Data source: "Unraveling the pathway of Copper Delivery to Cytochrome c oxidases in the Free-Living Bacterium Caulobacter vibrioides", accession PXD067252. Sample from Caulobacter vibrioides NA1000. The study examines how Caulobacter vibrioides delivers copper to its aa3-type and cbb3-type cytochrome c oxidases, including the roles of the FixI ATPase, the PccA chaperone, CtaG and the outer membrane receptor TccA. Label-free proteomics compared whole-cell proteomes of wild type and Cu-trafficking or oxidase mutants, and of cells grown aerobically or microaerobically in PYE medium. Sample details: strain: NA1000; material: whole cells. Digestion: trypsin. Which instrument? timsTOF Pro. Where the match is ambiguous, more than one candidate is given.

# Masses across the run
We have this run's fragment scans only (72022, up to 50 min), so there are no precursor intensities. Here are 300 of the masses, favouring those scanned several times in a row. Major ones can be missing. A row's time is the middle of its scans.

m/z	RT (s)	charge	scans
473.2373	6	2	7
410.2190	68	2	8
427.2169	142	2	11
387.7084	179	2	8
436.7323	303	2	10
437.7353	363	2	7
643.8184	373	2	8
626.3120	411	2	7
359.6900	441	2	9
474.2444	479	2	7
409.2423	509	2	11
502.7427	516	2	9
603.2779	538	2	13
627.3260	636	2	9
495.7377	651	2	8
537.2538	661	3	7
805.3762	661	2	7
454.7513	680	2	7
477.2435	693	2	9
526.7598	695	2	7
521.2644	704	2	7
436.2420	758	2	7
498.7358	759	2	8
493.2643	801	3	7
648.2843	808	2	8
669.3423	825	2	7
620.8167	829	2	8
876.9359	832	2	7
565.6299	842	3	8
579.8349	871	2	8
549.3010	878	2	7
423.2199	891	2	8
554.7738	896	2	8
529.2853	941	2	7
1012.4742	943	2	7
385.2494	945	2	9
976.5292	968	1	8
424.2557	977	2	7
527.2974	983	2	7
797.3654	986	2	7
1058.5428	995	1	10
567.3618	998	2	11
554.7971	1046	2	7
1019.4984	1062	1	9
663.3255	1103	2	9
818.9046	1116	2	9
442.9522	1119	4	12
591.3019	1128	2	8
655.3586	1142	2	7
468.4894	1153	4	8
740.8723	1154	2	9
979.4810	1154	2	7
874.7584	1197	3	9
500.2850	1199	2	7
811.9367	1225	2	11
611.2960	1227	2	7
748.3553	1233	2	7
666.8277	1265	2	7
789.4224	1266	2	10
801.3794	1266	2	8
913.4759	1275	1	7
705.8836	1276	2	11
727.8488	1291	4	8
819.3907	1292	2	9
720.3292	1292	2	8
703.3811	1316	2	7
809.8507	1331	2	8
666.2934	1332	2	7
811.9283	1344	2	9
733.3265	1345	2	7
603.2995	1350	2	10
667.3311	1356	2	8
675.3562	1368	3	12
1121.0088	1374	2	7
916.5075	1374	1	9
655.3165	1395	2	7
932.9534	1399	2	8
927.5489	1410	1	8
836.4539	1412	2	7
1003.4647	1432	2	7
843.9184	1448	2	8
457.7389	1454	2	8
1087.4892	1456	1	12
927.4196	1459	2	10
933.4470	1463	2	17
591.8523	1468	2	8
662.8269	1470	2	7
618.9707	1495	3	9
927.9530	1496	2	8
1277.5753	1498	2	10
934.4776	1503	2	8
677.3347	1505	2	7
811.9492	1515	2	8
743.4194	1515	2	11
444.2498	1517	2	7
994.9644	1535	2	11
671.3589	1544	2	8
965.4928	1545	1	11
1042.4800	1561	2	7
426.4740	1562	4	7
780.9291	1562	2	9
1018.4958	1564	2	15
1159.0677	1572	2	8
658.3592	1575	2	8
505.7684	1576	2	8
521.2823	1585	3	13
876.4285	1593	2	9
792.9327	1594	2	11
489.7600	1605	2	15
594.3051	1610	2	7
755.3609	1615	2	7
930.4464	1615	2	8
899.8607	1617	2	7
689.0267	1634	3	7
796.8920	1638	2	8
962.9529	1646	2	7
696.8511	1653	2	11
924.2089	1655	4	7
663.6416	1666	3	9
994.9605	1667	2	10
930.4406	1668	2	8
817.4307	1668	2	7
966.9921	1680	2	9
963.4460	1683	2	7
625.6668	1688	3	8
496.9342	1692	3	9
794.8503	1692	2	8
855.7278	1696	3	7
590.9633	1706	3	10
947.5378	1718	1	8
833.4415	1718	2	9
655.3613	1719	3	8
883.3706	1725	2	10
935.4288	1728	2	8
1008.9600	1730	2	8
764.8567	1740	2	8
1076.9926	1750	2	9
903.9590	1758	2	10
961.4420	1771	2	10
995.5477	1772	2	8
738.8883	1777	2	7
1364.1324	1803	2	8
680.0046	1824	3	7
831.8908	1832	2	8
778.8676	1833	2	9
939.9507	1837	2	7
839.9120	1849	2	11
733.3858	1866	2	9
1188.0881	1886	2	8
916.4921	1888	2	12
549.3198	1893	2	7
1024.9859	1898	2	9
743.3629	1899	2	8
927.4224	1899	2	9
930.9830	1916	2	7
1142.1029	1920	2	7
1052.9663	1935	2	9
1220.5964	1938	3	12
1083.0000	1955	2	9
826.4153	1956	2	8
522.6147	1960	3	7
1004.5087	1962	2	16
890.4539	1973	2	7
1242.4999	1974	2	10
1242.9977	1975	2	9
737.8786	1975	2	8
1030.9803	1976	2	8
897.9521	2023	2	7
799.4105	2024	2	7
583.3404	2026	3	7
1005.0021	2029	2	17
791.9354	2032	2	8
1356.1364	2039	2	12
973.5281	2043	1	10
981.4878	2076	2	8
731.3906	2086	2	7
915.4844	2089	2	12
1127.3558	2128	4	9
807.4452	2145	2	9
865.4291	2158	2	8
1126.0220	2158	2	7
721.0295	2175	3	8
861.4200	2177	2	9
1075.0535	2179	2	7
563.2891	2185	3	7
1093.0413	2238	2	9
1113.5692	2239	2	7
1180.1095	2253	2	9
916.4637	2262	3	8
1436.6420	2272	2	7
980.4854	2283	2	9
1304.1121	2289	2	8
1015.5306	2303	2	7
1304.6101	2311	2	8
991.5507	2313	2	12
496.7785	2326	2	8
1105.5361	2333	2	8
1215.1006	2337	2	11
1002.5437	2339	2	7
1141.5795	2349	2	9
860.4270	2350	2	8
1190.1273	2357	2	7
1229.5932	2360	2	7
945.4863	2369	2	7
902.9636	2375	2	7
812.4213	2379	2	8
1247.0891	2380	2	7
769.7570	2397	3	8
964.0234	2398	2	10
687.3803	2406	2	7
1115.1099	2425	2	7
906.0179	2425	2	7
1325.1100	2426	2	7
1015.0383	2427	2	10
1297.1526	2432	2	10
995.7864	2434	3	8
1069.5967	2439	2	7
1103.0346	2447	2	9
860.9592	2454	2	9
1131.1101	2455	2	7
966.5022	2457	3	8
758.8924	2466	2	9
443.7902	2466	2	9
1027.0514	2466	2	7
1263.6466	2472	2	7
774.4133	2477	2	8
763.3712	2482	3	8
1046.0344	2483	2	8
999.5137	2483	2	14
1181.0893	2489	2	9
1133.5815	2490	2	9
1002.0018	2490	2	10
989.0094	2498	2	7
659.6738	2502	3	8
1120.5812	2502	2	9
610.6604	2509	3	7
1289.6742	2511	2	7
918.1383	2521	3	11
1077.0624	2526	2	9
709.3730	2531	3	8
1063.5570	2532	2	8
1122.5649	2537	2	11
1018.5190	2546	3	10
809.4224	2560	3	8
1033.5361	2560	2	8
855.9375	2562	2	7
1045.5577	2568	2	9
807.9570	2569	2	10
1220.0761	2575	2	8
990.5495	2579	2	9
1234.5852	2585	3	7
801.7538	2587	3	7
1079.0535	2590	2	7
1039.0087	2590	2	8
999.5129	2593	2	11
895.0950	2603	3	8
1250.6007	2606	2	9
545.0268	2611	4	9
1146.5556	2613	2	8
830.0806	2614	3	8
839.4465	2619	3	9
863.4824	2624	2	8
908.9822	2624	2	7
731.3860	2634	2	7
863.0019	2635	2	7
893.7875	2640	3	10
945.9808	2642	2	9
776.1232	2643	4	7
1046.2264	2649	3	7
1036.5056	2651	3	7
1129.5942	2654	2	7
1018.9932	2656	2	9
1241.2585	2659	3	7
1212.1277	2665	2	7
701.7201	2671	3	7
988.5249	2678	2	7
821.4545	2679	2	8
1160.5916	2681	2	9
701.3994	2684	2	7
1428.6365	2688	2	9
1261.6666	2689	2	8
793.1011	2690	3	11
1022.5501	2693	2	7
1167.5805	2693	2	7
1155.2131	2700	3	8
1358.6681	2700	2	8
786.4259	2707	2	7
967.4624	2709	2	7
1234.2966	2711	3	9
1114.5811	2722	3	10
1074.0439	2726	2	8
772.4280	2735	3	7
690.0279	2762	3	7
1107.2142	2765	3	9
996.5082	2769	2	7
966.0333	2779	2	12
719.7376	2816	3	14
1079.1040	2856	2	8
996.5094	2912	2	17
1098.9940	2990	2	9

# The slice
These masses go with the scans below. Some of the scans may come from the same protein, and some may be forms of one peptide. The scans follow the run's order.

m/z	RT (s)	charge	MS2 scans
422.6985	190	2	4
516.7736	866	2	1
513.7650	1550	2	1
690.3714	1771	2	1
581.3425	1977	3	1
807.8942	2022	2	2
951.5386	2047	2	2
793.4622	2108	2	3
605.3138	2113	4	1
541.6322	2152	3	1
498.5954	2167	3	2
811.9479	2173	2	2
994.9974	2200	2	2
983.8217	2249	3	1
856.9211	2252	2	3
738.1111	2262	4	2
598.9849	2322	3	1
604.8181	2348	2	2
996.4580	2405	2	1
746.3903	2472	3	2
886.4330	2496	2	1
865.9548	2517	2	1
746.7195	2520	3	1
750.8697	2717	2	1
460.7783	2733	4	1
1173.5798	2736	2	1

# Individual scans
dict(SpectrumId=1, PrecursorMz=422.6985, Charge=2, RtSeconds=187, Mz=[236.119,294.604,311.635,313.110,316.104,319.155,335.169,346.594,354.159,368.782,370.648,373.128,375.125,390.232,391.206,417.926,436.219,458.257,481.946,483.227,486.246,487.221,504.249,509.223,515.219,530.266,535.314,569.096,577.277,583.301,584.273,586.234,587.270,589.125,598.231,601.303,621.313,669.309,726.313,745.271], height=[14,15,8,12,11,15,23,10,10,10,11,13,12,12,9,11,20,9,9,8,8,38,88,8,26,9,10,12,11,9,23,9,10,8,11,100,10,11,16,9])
ID: ENPNGSAR, probability 0.90
Annotation: y5-H2O 486.246, y5-NH3 487.221, y5 504.249, y6-H2O 583.301, y6-NH3 584.273, y6 601.303

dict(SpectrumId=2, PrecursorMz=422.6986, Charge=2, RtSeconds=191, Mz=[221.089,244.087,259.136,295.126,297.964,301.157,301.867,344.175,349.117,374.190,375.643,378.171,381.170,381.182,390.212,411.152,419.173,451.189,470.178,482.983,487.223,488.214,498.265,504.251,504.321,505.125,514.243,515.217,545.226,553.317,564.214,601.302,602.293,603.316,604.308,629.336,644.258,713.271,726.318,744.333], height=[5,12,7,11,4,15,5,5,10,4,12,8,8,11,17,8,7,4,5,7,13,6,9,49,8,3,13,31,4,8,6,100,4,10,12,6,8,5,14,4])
ID: ENPNGSAR, probability 0.90
Annotation: y6++ 301.157, y4 390.212, y5-NH3 487.223, y5 504.251, y6 601.302

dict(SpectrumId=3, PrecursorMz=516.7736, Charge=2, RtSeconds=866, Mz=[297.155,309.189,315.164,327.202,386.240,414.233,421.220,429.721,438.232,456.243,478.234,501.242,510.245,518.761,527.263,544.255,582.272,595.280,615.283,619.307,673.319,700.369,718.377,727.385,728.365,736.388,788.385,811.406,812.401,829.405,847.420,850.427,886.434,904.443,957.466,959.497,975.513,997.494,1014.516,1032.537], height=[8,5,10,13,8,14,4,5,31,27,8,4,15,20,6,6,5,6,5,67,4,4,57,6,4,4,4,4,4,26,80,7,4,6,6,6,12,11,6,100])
ID: none found

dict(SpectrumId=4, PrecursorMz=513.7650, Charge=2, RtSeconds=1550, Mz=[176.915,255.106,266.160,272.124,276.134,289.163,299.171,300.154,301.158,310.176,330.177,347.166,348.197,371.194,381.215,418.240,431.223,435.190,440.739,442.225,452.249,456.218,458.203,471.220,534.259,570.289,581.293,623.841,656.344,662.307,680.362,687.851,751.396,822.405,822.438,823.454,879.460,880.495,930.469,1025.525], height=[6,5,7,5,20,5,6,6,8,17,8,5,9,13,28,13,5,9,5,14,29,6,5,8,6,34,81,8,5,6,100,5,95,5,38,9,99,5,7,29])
ID: FGAAVEAAYK, probability 0.99
Annotation: EAA internal 272.124, b3 276.134, GAAV internal 299.171, AVE internal 300.154, y2 310.176, b4 347.166, AAVE internal 371.194, y3 381.215, y9-H2O++ 431.223, EAAY internal 435.190, y4 452.249, y5 581.293, y6 680.362, y7 751.396, y8 822.438, y9 879.460

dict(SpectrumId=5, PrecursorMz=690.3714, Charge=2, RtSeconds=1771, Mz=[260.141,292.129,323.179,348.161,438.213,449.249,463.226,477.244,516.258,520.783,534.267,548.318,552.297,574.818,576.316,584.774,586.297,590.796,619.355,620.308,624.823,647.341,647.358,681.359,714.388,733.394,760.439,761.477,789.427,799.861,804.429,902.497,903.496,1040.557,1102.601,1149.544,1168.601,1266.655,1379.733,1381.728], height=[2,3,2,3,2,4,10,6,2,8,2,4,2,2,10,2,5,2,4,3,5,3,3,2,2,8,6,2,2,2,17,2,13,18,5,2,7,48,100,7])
ID: IPEHVALAAEAMK, probability 0.99
Annotation: y2-H2O 260.141, a4 449.249, b4 477.244, y10++ 520.783, PEHVA internal 534.267, a5 548.318, b5 576.316, a6 619.355, y6 620.308, y12-H2O++ 624.823, b6 647.358, prec-H2O++ 681.359, y7 733.394, b7 760.439, y8 804.429, y9 903.496, y10 1040.557, b11 1102.601, y12 1266.655, prec 1379.733

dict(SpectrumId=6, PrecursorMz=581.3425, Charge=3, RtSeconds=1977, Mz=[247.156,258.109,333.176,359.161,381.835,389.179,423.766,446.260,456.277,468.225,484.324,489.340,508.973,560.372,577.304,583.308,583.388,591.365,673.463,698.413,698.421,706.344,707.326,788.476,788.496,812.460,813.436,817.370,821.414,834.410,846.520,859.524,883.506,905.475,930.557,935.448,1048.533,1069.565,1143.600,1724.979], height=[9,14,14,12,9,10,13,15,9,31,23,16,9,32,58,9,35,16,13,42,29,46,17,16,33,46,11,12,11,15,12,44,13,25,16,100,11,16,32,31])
ID: RILTVDNAADLATLKK, probability 0.99
Annotation: AAD internal 258.109, b4 484.324, y4 489.340, y5 560.372, b11-NH3++ 583.308, b5 583.388, y6 673.463, b6 698.421, y7 788.496, b7 812.460, y8 859.524, b8 883.506, y9 930.557, b10 1069.565
Likely co-fragmented peptide: LITQEMLDAK (2+), giving y3 333.176, y4 446.260, y5 577.304, y6 706.344, y8 935.448, y9 1048.533

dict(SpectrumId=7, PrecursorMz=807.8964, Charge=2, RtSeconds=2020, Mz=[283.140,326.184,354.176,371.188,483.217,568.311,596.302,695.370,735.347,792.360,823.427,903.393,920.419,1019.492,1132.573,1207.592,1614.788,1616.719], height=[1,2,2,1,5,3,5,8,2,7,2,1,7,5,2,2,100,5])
ID: PGAGAELVQGMTEAGAR, probability 0.90
Annotation: b4 283.140, a5 326.184, b5 354.176, b6 483.217, a7 568.311, b7 596.302, b8 695.370, y7 735.347, y8 792.360, b9 823.427, y9-NH3 903.393, y9 920.419, y10 1019.492, y11 1132.573, prec 1614.788

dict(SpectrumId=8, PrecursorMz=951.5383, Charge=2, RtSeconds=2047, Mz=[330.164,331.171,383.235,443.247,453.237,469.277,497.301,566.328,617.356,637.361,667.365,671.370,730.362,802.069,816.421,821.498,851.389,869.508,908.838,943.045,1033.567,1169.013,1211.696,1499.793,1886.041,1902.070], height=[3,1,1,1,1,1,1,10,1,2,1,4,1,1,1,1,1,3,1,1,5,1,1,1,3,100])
ID: ISELLNAKPDIAAPPQPK, probability 0.90
Annotation: b3 330.164, b4 443.247, y4 469.277, y5 566.328, y6 637.361, y8 821.498, b8 869.508, y10 1033.567, prec 1902.070

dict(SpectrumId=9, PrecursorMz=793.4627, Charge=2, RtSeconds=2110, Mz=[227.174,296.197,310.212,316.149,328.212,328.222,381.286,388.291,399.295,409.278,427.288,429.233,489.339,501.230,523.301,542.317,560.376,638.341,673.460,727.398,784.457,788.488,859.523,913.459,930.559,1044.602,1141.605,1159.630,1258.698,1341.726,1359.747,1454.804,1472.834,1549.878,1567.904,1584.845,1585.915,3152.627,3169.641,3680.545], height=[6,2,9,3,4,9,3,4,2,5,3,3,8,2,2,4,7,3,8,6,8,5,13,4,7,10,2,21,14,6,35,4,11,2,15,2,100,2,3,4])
Compared with scan 6, this peptide measures about 156.09 Da lighter. Shared peaks include that scan's y4, y5, y6, y7, y8 and y9. Moved by the same mass: that scan's b4 to 328.222 (b3 here), b5 to 427.288 (b4 here), b6 to 542.317 (b5 here), b8 to 727.398 (b7 here), b10 to 913.459 (b9 here).
ID: ILTVDNAADLATLKK, probability 0.99
Annotation: b2 227.174, b3-H2O 310.212, TVD internal 316.149, b3 328.222, y3 388.291, a4 399.295, b4-H2O 409.278, b4 427.288, LTVD internal 429.233, y4 489.339, b5 542.317, y5 560.376, y6 673.460, b7 727.398, prec-H2O++ 784.457, y7 788.488, y8 859.523, b9 913.459, y9 930.559, y10 1044.602, y11 1159.630, y12 1258.698, y13-H2O 1341.726, y13 1359.747, y14 1472.834, prec 1585.915

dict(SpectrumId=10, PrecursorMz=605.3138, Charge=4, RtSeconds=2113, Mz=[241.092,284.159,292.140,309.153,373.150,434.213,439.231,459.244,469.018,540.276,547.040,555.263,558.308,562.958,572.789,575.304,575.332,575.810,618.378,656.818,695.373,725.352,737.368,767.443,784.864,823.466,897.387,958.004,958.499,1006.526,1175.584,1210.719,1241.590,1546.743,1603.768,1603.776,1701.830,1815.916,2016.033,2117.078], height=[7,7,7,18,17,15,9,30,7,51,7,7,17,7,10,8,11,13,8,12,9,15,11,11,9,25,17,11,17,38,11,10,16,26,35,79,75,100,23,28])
ID: LGMTTVLVGPHAAASTSEHVHFR, probability 0.99
Annotation: GPH internal 292.140, y3 459.244, y4 558.308, y12++ 656.818, y5 695.373, y13++ 725.352, y18++ 958.004, y18++ isotope 958.499, y11 1241.590, y14 1546.743, y15 1603.776, y17 1815.916, y19 2016.033, y20 2117.078

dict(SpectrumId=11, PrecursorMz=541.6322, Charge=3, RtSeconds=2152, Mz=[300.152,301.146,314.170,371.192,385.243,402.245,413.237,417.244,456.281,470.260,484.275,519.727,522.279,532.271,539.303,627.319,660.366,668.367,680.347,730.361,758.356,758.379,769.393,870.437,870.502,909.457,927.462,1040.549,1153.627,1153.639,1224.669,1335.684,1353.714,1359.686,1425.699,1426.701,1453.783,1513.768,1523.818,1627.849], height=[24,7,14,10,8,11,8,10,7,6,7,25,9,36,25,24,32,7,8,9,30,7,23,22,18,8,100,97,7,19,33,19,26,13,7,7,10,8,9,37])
ID: VAVEAILGTTEHNIR, probability 0.99
Annotation: AVE internal 300.152, EAI internal 314.170, AVEA internal 371.192, ILGT internal 385.243, y3 402.245, VEAI internal 413.237, b5 470.260, y4-NH3 522.279, y4 539.303, y6 769.393, y7 870.437, y8-H2O 909.457, y8 927.462, y9 1040.549, y10 1153.627, y11 1224.669, b13 1335.684, y12 1353.714, y14 1523.818

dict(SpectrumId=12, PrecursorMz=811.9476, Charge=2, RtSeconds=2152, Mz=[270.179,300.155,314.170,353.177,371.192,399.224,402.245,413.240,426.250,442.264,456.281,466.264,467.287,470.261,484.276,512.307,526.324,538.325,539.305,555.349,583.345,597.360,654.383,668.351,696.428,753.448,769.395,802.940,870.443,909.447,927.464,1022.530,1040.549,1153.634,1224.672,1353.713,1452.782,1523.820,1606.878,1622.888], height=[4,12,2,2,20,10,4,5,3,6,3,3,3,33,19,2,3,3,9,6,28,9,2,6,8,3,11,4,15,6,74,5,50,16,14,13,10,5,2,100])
The same neutral mass as scan 11, in a different charge state and at about the same time. Recurring here: scan 11's y6, y7, y8, y9, y10, y11, y12 and y14.
ID: VAVEAILGTTEHNIR, probability 0.99
Annotation: b3 270.179, AVE internal 300.155, EAI internal 314.170, AVEA internal 371.192, b4 399.224, y3 402.245, VEAI internal 413.240, a5 442.264, b5 470.261, y4 539.305, a6 555.349, b6 583.345, y5 668.351, b7 696.428, b8 753.448, y6 769.395, prec-H2O++ 802.940, y7 870.443, y8-H2O 909.447, y8 927.464, y9-H2O 1022.530, y9 1040.549, y10 1153.634, y11 1224.672, y12 1353.713, y13 1452.782, y14 1523.820, prec 1622.888

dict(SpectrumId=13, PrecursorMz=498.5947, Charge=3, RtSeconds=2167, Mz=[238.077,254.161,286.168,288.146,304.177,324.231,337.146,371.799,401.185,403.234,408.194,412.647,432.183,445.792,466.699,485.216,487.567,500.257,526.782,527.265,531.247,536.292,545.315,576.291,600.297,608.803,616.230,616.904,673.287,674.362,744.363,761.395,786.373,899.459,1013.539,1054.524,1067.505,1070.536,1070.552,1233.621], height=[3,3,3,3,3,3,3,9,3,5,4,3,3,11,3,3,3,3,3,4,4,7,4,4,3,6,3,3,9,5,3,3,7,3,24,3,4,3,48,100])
ID: FIYGPLLDDRER, probability 0.90
Annotation: y4++ 288.146, PLL internal 324.231, y5-NH3++ 337.146, y9-H2O++ 526.782, y9-NH3++ 527.265, y10-NH3++ 608.803, y5-NH3 673.287, y6-NH3 786.373, y7-NH3 899.459, y8 1013.539, y9 1070.552, y10 1233.621

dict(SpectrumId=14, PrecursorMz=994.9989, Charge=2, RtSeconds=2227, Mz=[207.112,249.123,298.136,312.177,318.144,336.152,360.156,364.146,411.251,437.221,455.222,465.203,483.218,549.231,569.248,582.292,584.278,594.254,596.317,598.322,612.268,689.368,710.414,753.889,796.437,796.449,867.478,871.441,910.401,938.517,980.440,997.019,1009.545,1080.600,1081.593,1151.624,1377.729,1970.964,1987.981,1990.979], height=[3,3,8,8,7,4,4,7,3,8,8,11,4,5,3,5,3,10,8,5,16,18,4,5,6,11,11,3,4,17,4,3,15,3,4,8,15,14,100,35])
ID: FTSFEPEAAAAASLGQVHR, probability 0.99
Annotation: b2 249.123, y2 312.177, b3-H2O 318.144, b3 336.152, y3 411.251, b4 483.218, b5-H2O 594.254, y5 596.317, b5 612.268, y14++ 689.368, y15++ 753.889, y7 796.437, y8 867.478, y9 938.517, b9 980.440, y10 1009.545, y11 1080.600, y12 1151.624, y14 1377.729

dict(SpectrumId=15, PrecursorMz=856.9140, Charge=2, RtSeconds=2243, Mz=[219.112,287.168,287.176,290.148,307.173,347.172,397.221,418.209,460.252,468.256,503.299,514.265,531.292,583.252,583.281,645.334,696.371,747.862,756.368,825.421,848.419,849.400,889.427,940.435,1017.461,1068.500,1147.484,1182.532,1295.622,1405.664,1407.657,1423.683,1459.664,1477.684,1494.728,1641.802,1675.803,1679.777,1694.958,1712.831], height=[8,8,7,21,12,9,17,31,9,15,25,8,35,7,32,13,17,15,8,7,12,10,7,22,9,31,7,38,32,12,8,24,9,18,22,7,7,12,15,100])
ID: AFAQLNQDEIDAGLHA, probability 0.99
Annotation: b2 219.112, b3 290.148, FAQ internal 347.172, y4 397.221, b4 418.209, FAQL internal 460.252, y5 468.256, a5 503.299, b5-NH3 514.265, b5 531.292, y11-NH3++ 583.252, y6 583.281, b6 645.334, y7 696.371, y14++ 747.862, b7-NH3 756.368, y8 825.421, y9 940.435, b9 1017.461, y10 1068.500, y11 1182.532, y12 1295.622, y13-H2O 1405.664, y13 1423.683, y14-NH3 1477.684, y14 1494.728, y15 1641.802, prec 1712.831

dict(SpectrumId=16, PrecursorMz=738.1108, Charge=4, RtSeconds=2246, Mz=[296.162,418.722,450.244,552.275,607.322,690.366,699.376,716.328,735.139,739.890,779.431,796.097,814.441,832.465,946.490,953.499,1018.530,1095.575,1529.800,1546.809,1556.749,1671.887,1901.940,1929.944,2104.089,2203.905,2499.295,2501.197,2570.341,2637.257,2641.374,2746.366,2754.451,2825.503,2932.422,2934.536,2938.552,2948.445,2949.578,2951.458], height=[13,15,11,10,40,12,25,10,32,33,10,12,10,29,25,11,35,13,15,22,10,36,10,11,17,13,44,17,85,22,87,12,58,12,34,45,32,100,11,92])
ID: ALQHGYFTEHGTTLAGLMANHGIEPQR, probability 0.60
Annotation: b3-NH3 296.162, y7++ 418.722, b4 450.244, y6 699.376, b14 1556.749, y24 2637.257

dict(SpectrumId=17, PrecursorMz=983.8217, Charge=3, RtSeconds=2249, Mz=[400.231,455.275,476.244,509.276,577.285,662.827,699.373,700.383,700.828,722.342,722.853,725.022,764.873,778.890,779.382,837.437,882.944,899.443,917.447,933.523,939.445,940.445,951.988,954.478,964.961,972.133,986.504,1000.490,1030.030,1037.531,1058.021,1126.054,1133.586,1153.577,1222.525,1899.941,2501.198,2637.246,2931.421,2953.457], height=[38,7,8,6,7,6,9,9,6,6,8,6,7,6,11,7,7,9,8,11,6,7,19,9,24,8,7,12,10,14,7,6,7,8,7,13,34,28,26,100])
ID: ALQHGYFTEHGTTLAGLMANHGIEPQR, probability 0.90
Annotation: y3 400.231, y6 699.373, b13++ 722.342, b14++ 778.890, b17++ 899.443, y18++ 951.988, b18++ 964.961, b19++ 1000.490, y20-H2O++ 1058.021, b21++ 1126.054, y24 2637.246

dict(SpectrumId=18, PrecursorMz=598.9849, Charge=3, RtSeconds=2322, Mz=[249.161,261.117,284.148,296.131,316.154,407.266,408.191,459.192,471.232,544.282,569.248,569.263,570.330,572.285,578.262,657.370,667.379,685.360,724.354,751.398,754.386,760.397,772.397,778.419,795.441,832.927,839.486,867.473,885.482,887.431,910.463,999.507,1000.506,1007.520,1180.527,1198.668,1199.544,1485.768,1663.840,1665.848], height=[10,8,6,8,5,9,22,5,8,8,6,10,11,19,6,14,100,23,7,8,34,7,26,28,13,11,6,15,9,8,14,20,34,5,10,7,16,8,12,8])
ID: LYGHTLSLDQPYFLK, probability 0.99
Annotation: a2 249.161, y3 407.266, PYF internal 408.191, b4 471.232, y4 570.330, b5 572.285, a6 657.370, y5 667.379, b6 685.360, y13-NH3++ 751.398, b7-H2O 754.386, b7 772.397, y6-NH3 778.419, y6 795.441, y14-NH3++ 832.927, b8-H2O 867.473, b8 885.482, y7 910.463, b9 1000.506, y14-H2O 1663.840

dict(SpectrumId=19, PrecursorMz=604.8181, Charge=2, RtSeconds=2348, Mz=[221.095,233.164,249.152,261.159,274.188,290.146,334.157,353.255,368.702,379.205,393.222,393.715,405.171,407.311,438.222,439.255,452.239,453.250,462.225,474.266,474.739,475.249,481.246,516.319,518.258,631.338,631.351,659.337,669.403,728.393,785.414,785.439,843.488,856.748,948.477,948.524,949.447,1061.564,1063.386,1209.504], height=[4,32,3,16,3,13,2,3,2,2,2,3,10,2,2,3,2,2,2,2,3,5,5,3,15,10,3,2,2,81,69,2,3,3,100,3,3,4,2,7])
Against scan 13, the neutral mass is about 285.14 Da lighter. Shifted by that mass: scan 13's y8 to 728.393 (y6 here), y9 to 785.414 (y7 here), y10 to 948.477 (y8 here).
ID: FIYGPLLDDR, probability 0.99
Annotation: a2 233.164, b2 261.159, y2 290.146, y3 405.171, PLLD internal 439.255, a4 453.250, y8++ 474.739, b4 481.246, y4 518.258, y5 631.338, y6 728.393, y7 785.414, y8 948.477, y9 1061.564

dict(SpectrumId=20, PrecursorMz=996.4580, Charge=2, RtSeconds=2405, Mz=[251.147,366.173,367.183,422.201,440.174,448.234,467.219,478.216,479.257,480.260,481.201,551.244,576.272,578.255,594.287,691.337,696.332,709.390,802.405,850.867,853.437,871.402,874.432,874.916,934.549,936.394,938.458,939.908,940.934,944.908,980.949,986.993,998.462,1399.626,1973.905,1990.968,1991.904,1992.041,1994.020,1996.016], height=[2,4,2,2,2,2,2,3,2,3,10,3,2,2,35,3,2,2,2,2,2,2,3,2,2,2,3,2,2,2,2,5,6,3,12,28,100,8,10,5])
ID: LHDIDPPMTAFFEDSEK, probability 0.90
Annotation: b2 251.147, b3 366.173, y4 478.216, b4 479.257, b5-H2O 576.272, b5 594.287, b6 691.337, y15++ 871.402, y16++ 939.908, prec 1991.904

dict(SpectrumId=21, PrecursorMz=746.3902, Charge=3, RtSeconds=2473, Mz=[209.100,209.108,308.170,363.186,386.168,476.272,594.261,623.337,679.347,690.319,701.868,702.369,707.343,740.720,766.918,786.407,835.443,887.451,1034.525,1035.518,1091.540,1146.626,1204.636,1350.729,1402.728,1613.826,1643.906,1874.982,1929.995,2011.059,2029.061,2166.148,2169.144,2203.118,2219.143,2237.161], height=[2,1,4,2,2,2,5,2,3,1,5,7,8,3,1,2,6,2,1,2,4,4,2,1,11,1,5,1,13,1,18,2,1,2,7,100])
ID: AHVGNDIKPTLGFTYFLTDK, probability 0.99
Annotation: b2 209.100, b3 308.170, y3 363.186, VGND internal 386.168, y4 476.272, b6 594.261, y5 623.337, a7 679.347, b7-NH3 690.319, y12++ 701.868, y12++ isotope 702.369, b7 707.343, prec-NH3+++ 740.720, y6 786.407, b8 835.443, y7 887.451, y8 1034.525, y9 1091.540, b11 1146.626, y10 1204.636, b13 1350.729, y12 1402.728, y14 1643.906, b17 1874.982, y17 1929.995, y18-H2O 2011.059, y18 2029.061, y19 2166.148, prec 2237.161

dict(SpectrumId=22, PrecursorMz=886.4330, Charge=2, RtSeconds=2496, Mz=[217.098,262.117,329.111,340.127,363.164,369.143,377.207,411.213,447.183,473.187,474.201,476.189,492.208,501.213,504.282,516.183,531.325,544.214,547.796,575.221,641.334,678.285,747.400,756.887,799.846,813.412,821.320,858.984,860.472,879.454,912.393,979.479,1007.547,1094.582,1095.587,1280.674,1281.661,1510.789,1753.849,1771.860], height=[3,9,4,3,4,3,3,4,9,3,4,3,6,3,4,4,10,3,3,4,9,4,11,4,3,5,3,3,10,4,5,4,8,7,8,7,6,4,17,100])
ID: FNTEWSFLTDLKDR, probability 0.99
Annotation: b2 262.117, b3 363.164, b4-H2O 474.201, b4 492.208, y8++ 504.282, y4 531.325, y9++ 547.796, b5 678.285, y6 747.400, y7 860.472, b7 912.393, y8 1007.547, y9 1094.582, y9 isotope 1095.587, y10 1280.674, prec 1771.860

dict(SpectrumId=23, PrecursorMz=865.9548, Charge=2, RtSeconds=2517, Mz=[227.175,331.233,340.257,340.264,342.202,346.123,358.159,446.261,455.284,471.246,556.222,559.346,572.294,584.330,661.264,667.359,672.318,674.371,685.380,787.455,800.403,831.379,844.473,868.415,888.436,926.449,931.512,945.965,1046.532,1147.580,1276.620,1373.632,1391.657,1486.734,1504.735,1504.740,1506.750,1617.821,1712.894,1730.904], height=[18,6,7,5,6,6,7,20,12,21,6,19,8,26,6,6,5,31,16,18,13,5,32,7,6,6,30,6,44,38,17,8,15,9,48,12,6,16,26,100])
ID: unknown

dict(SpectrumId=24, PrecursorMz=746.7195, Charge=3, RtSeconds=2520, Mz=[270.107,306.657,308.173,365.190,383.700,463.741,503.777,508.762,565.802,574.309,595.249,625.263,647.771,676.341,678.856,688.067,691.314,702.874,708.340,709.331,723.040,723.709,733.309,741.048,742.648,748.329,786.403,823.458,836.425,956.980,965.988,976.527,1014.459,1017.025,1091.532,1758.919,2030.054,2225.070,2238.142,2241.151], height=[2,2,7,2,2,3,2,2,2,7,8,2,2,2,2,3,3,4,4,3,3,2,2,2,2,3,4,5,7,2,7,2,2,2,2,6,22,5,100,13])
Relative to scan 21, this peptide measures about 0.99 Da heavier. The peaks in common include scan 21's b3, y6 and y9. Shifted by that mass: that scan's b6 to 595.249, b7 to 708.340, b8 to 836.425, y18 to 2030.054.
ID: AHVGN(deam)DIKPTLGFTYFLTDK, probability 0.98
Annotation: b3 308.173, b4 365.190, b10-H2O++ 508.762, b11-NH3++ 565.802, b11++ 574.309, b6 595.249, b13++ 676.341, b7-NH3 691.314, b7 708.340, y19+++ 723.040, prec-NH3+++ 741.048, y6 786.403, b8 836.425, y17-H2O++ 956.980, y17++ 965.988, y9 1091.532, y15 1758.919, y18 2030.054, prec 2238.142

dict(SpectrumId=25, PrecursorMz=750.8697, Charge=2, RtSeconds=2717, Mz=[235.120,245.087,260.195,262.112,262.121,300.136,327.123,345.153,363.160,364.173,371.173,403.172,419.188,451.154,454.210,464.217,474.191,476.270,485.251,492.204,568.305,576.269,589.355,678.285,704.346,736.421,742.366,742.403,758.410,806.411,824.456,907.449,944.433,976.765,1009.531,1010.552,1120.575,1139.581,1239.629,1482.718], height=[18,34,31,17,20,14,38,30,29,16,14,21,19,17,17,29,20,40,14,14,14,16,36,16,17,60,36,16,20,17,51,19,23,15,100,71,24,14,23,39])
Compared with scan 22, the neutral mass is about 271.13 Da lighter. The peaks in common include scan 22's b2, b3, b4 and b5. Moved by the same mass: that scan's y4 to 260.195 (y2 here), y6 to 476.270 (y4 here), y7 to 589.355 (y5 here), y8 to 736.421 (y6 here), y10 to 1009.531 (y8 here).
ID: FNTEWSFLTDLK, probability 0.99
Annotation: y2 260.195, b2 262.121, b3-H2O 345.153, b3 363.160, b4-H2O 474.191, y4 476.270, b4 492.204, y5 589.355, b5 678.285, y6 736.421, prec-NH3++ 742.366, y8 1009.531, y9-H2O 1120.575, y10 1239.629

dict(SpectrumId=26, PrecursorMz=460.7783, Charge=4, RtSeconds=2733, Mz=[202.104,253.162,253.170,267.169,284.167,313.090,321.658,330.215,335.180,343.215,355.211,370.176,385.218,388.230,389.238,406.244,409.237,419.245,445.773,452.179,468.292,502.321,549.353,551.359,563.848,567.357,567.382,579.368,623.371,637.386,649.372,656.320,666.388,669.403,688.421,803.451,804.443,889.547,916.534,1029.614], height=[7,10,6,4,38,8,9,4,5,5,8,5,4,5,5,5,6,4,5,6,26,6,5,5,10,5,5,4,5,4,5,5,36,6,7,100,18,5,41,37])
ID: DIRPLAHLLPFVIAHK, probability 0.99
Annotation: y2 284.167, y3 355.211, b3 385.218, y7++ 406.244, y4 468.292, b10++ 563.848, y5 567.357, y11++ 623.371, b11++ 637.386, b6-NH3 649.372, b6 666.388, b7 803.451, b8 916.534, b9 1029.614

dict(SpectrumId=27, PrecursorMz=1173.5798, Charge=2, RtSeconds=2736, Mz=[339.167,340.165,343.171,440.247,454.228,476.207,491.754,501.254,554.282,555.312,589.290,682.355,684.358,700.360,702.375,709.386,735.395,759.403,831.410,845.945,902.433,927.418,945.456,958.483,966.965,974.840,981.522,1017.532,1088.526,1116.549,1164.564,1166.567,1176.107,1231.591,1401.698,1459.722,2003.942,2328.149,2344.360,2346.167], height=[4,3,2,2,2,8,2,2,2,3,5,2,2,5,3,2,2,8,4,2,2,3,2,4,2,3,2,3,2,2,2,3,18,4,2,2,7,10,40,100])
ID: AVTAASAGAMNAVC(cam)LAQGLIDEGR, probability 0.99
Annotation: y3-H2O 343.171, y4 476.207, b7-H2O 554.282, y5 589.290, b9-H2O 682.355, y6-H2O 684.358, b9 700.360, y6 702.375, y7 759.403, b10 831.410, b11-H2O 927.418, b11 945.456, y9 958.483, y19++ 966.965, y22++ 1088.526, prec-H2O++ 1164.564, y11 1231.591, y13 1401.698, b16 1459.722, y20 2003.942

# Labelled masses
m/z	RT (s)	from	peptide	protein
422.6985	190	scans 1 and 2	ENPNGSAR	purQ
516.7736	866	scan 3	no label	-
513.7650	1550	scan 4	FGAAVEAAYK	Multidrug/protein/lipid ABC transporter family, ATP-binding and permease protein (A0A0H3CD50)
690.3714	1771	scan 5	IPEHVALAAEAMK	NADPH-dependent FMN reductase ArsH (A0A0H3C6Z4)
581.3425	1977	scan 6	RILTVDNAADLATLKK	def
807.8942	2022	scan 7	PGAGAELVQGMTEAGAR	Multidrug/protein/lipid ABC transporter family, ATP-binding and permease protein (A0A0H3CD50)
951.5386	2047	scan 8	ISELLNAKPDIAAPPQPK	Multidrug/protein/lipid ABC transporter family, ATP-binding and permease protein (A0A0H3CD50)
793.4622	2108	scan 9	ILTVDNAADLATLKK	def
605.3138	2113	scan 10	LGMTTVLVGPHAAASTSEHVHFR	Pyrimidine 5'-nucleotidase family protein (A0A0H3C5K2)
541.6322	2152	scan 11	VAVEAILGTTEHNIR	ompW
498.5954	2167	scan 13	FIYGPLLDDRER	a variant or close relative of Oligoendopeptidase F (A0A258D7Q3)
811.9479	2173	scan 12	VAVEAILGTTEHNIR	ompW
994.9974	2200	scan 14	FTSFEPEAAAAASLGQVHR	a variant or close relative of Oligoendopeptidase F (A0A258D7Q3)
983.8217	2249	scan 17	ALQHGYFTEHGTTLAGLMANHGIEPQR	Pyrimidine 5'-nucleotidase family protein (A0A0H3C5K2)
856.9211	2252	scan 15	AFAQLNQDEIDAGLHA	Conserved transmembrane protein (A0A0H3CB75)
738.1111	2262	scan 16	ALQHGYFTEHGTTLAGLMANHGIEPQR (uncertain)	Pyrimidine 5'-nucleotidase family protein (A0A0H3C5K2), if the peptide is right
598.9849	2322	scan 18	LYGHTLSLDQPYFLK	Multidrug/protein/lipid ABC transporter family, ATP-binding and permease protein (A0A0H3CD50)
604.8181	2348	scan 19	FIYGPLLDDR	Oligoendopeptidase F (A0A258D7Q3)
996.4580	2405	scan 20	LHDIDPPMTAFFEDSEK	Pyrimidine 5'-nucleotidase family protein (A0A0H3C5K2)
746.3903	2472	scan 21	AHVGNDIKPTLGFTYFLTDK	ompW
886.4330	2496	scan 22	FNTEWSFLTDLKDR	Patatin-like phospholipase (A0A0H3CD81)
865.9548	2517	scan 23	no label	-
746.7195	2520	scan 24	AHVGN(deam)DIKPTLGFTYFLTDK	ompW
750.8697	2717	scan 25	FNTEWSFLTDLK	Patatin-like phospholipase (A0A0H3CD81)
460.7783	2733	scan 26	DIRPLAHLLPFVIAHK	Multidrug/protein/lipid ABC transporter family, ATP-binding and permease protein (A0A0H3CD50)
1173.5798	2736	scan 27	AVTAASAGAMNAVC(cam)LAQGLIDEGR	Patatin-like phospholipase (A0A0H3CD81)

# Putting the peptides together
- Scans 4, 7, 8, 18 and 26: 5 peptides of Multidrug/protein/lipid ABC transporter family, ATP-binding and permease protein (CCNA_03383, A0A0H3CD50). These scans cover residues 16-32, 38-53, 133-147, 259-268 and 347-364 of its 617 residues.
- Scans 6 and 9: 2 peptides of Peptide deformylase (def, B8GYE3). These scans cover residues 5-20 of its 173 residues.
- Scans 10, 17 and 20: 3 peptides of Pyrimidine 5'-nucleotidase family protein (CCNA_00284, A0A0H3C5K2). These scans cover residues 51-77, 157-173 and 181-203 of its 221 residues. Scan 16 may belong here too.
- Scans 11, 12, 21 and 24: 2 peptides of OmpW family outer membrane cation channel (ompW, A0A0H3C811). These scans cover residues 61-95 of its 214 residues.
- Scans 13, 14 and 19: 3 peptides of Oligoendopeptidase F (B7Z12_08265, A0A258D7Q3) or of its close relatives.
- Scans 22, 25 and 27: 3 peptides of Patatin-like phospholipase (CCNA_03494, A0A0H3CD81). These scans cover residues 47-70 and 311-324 of its 353 residues.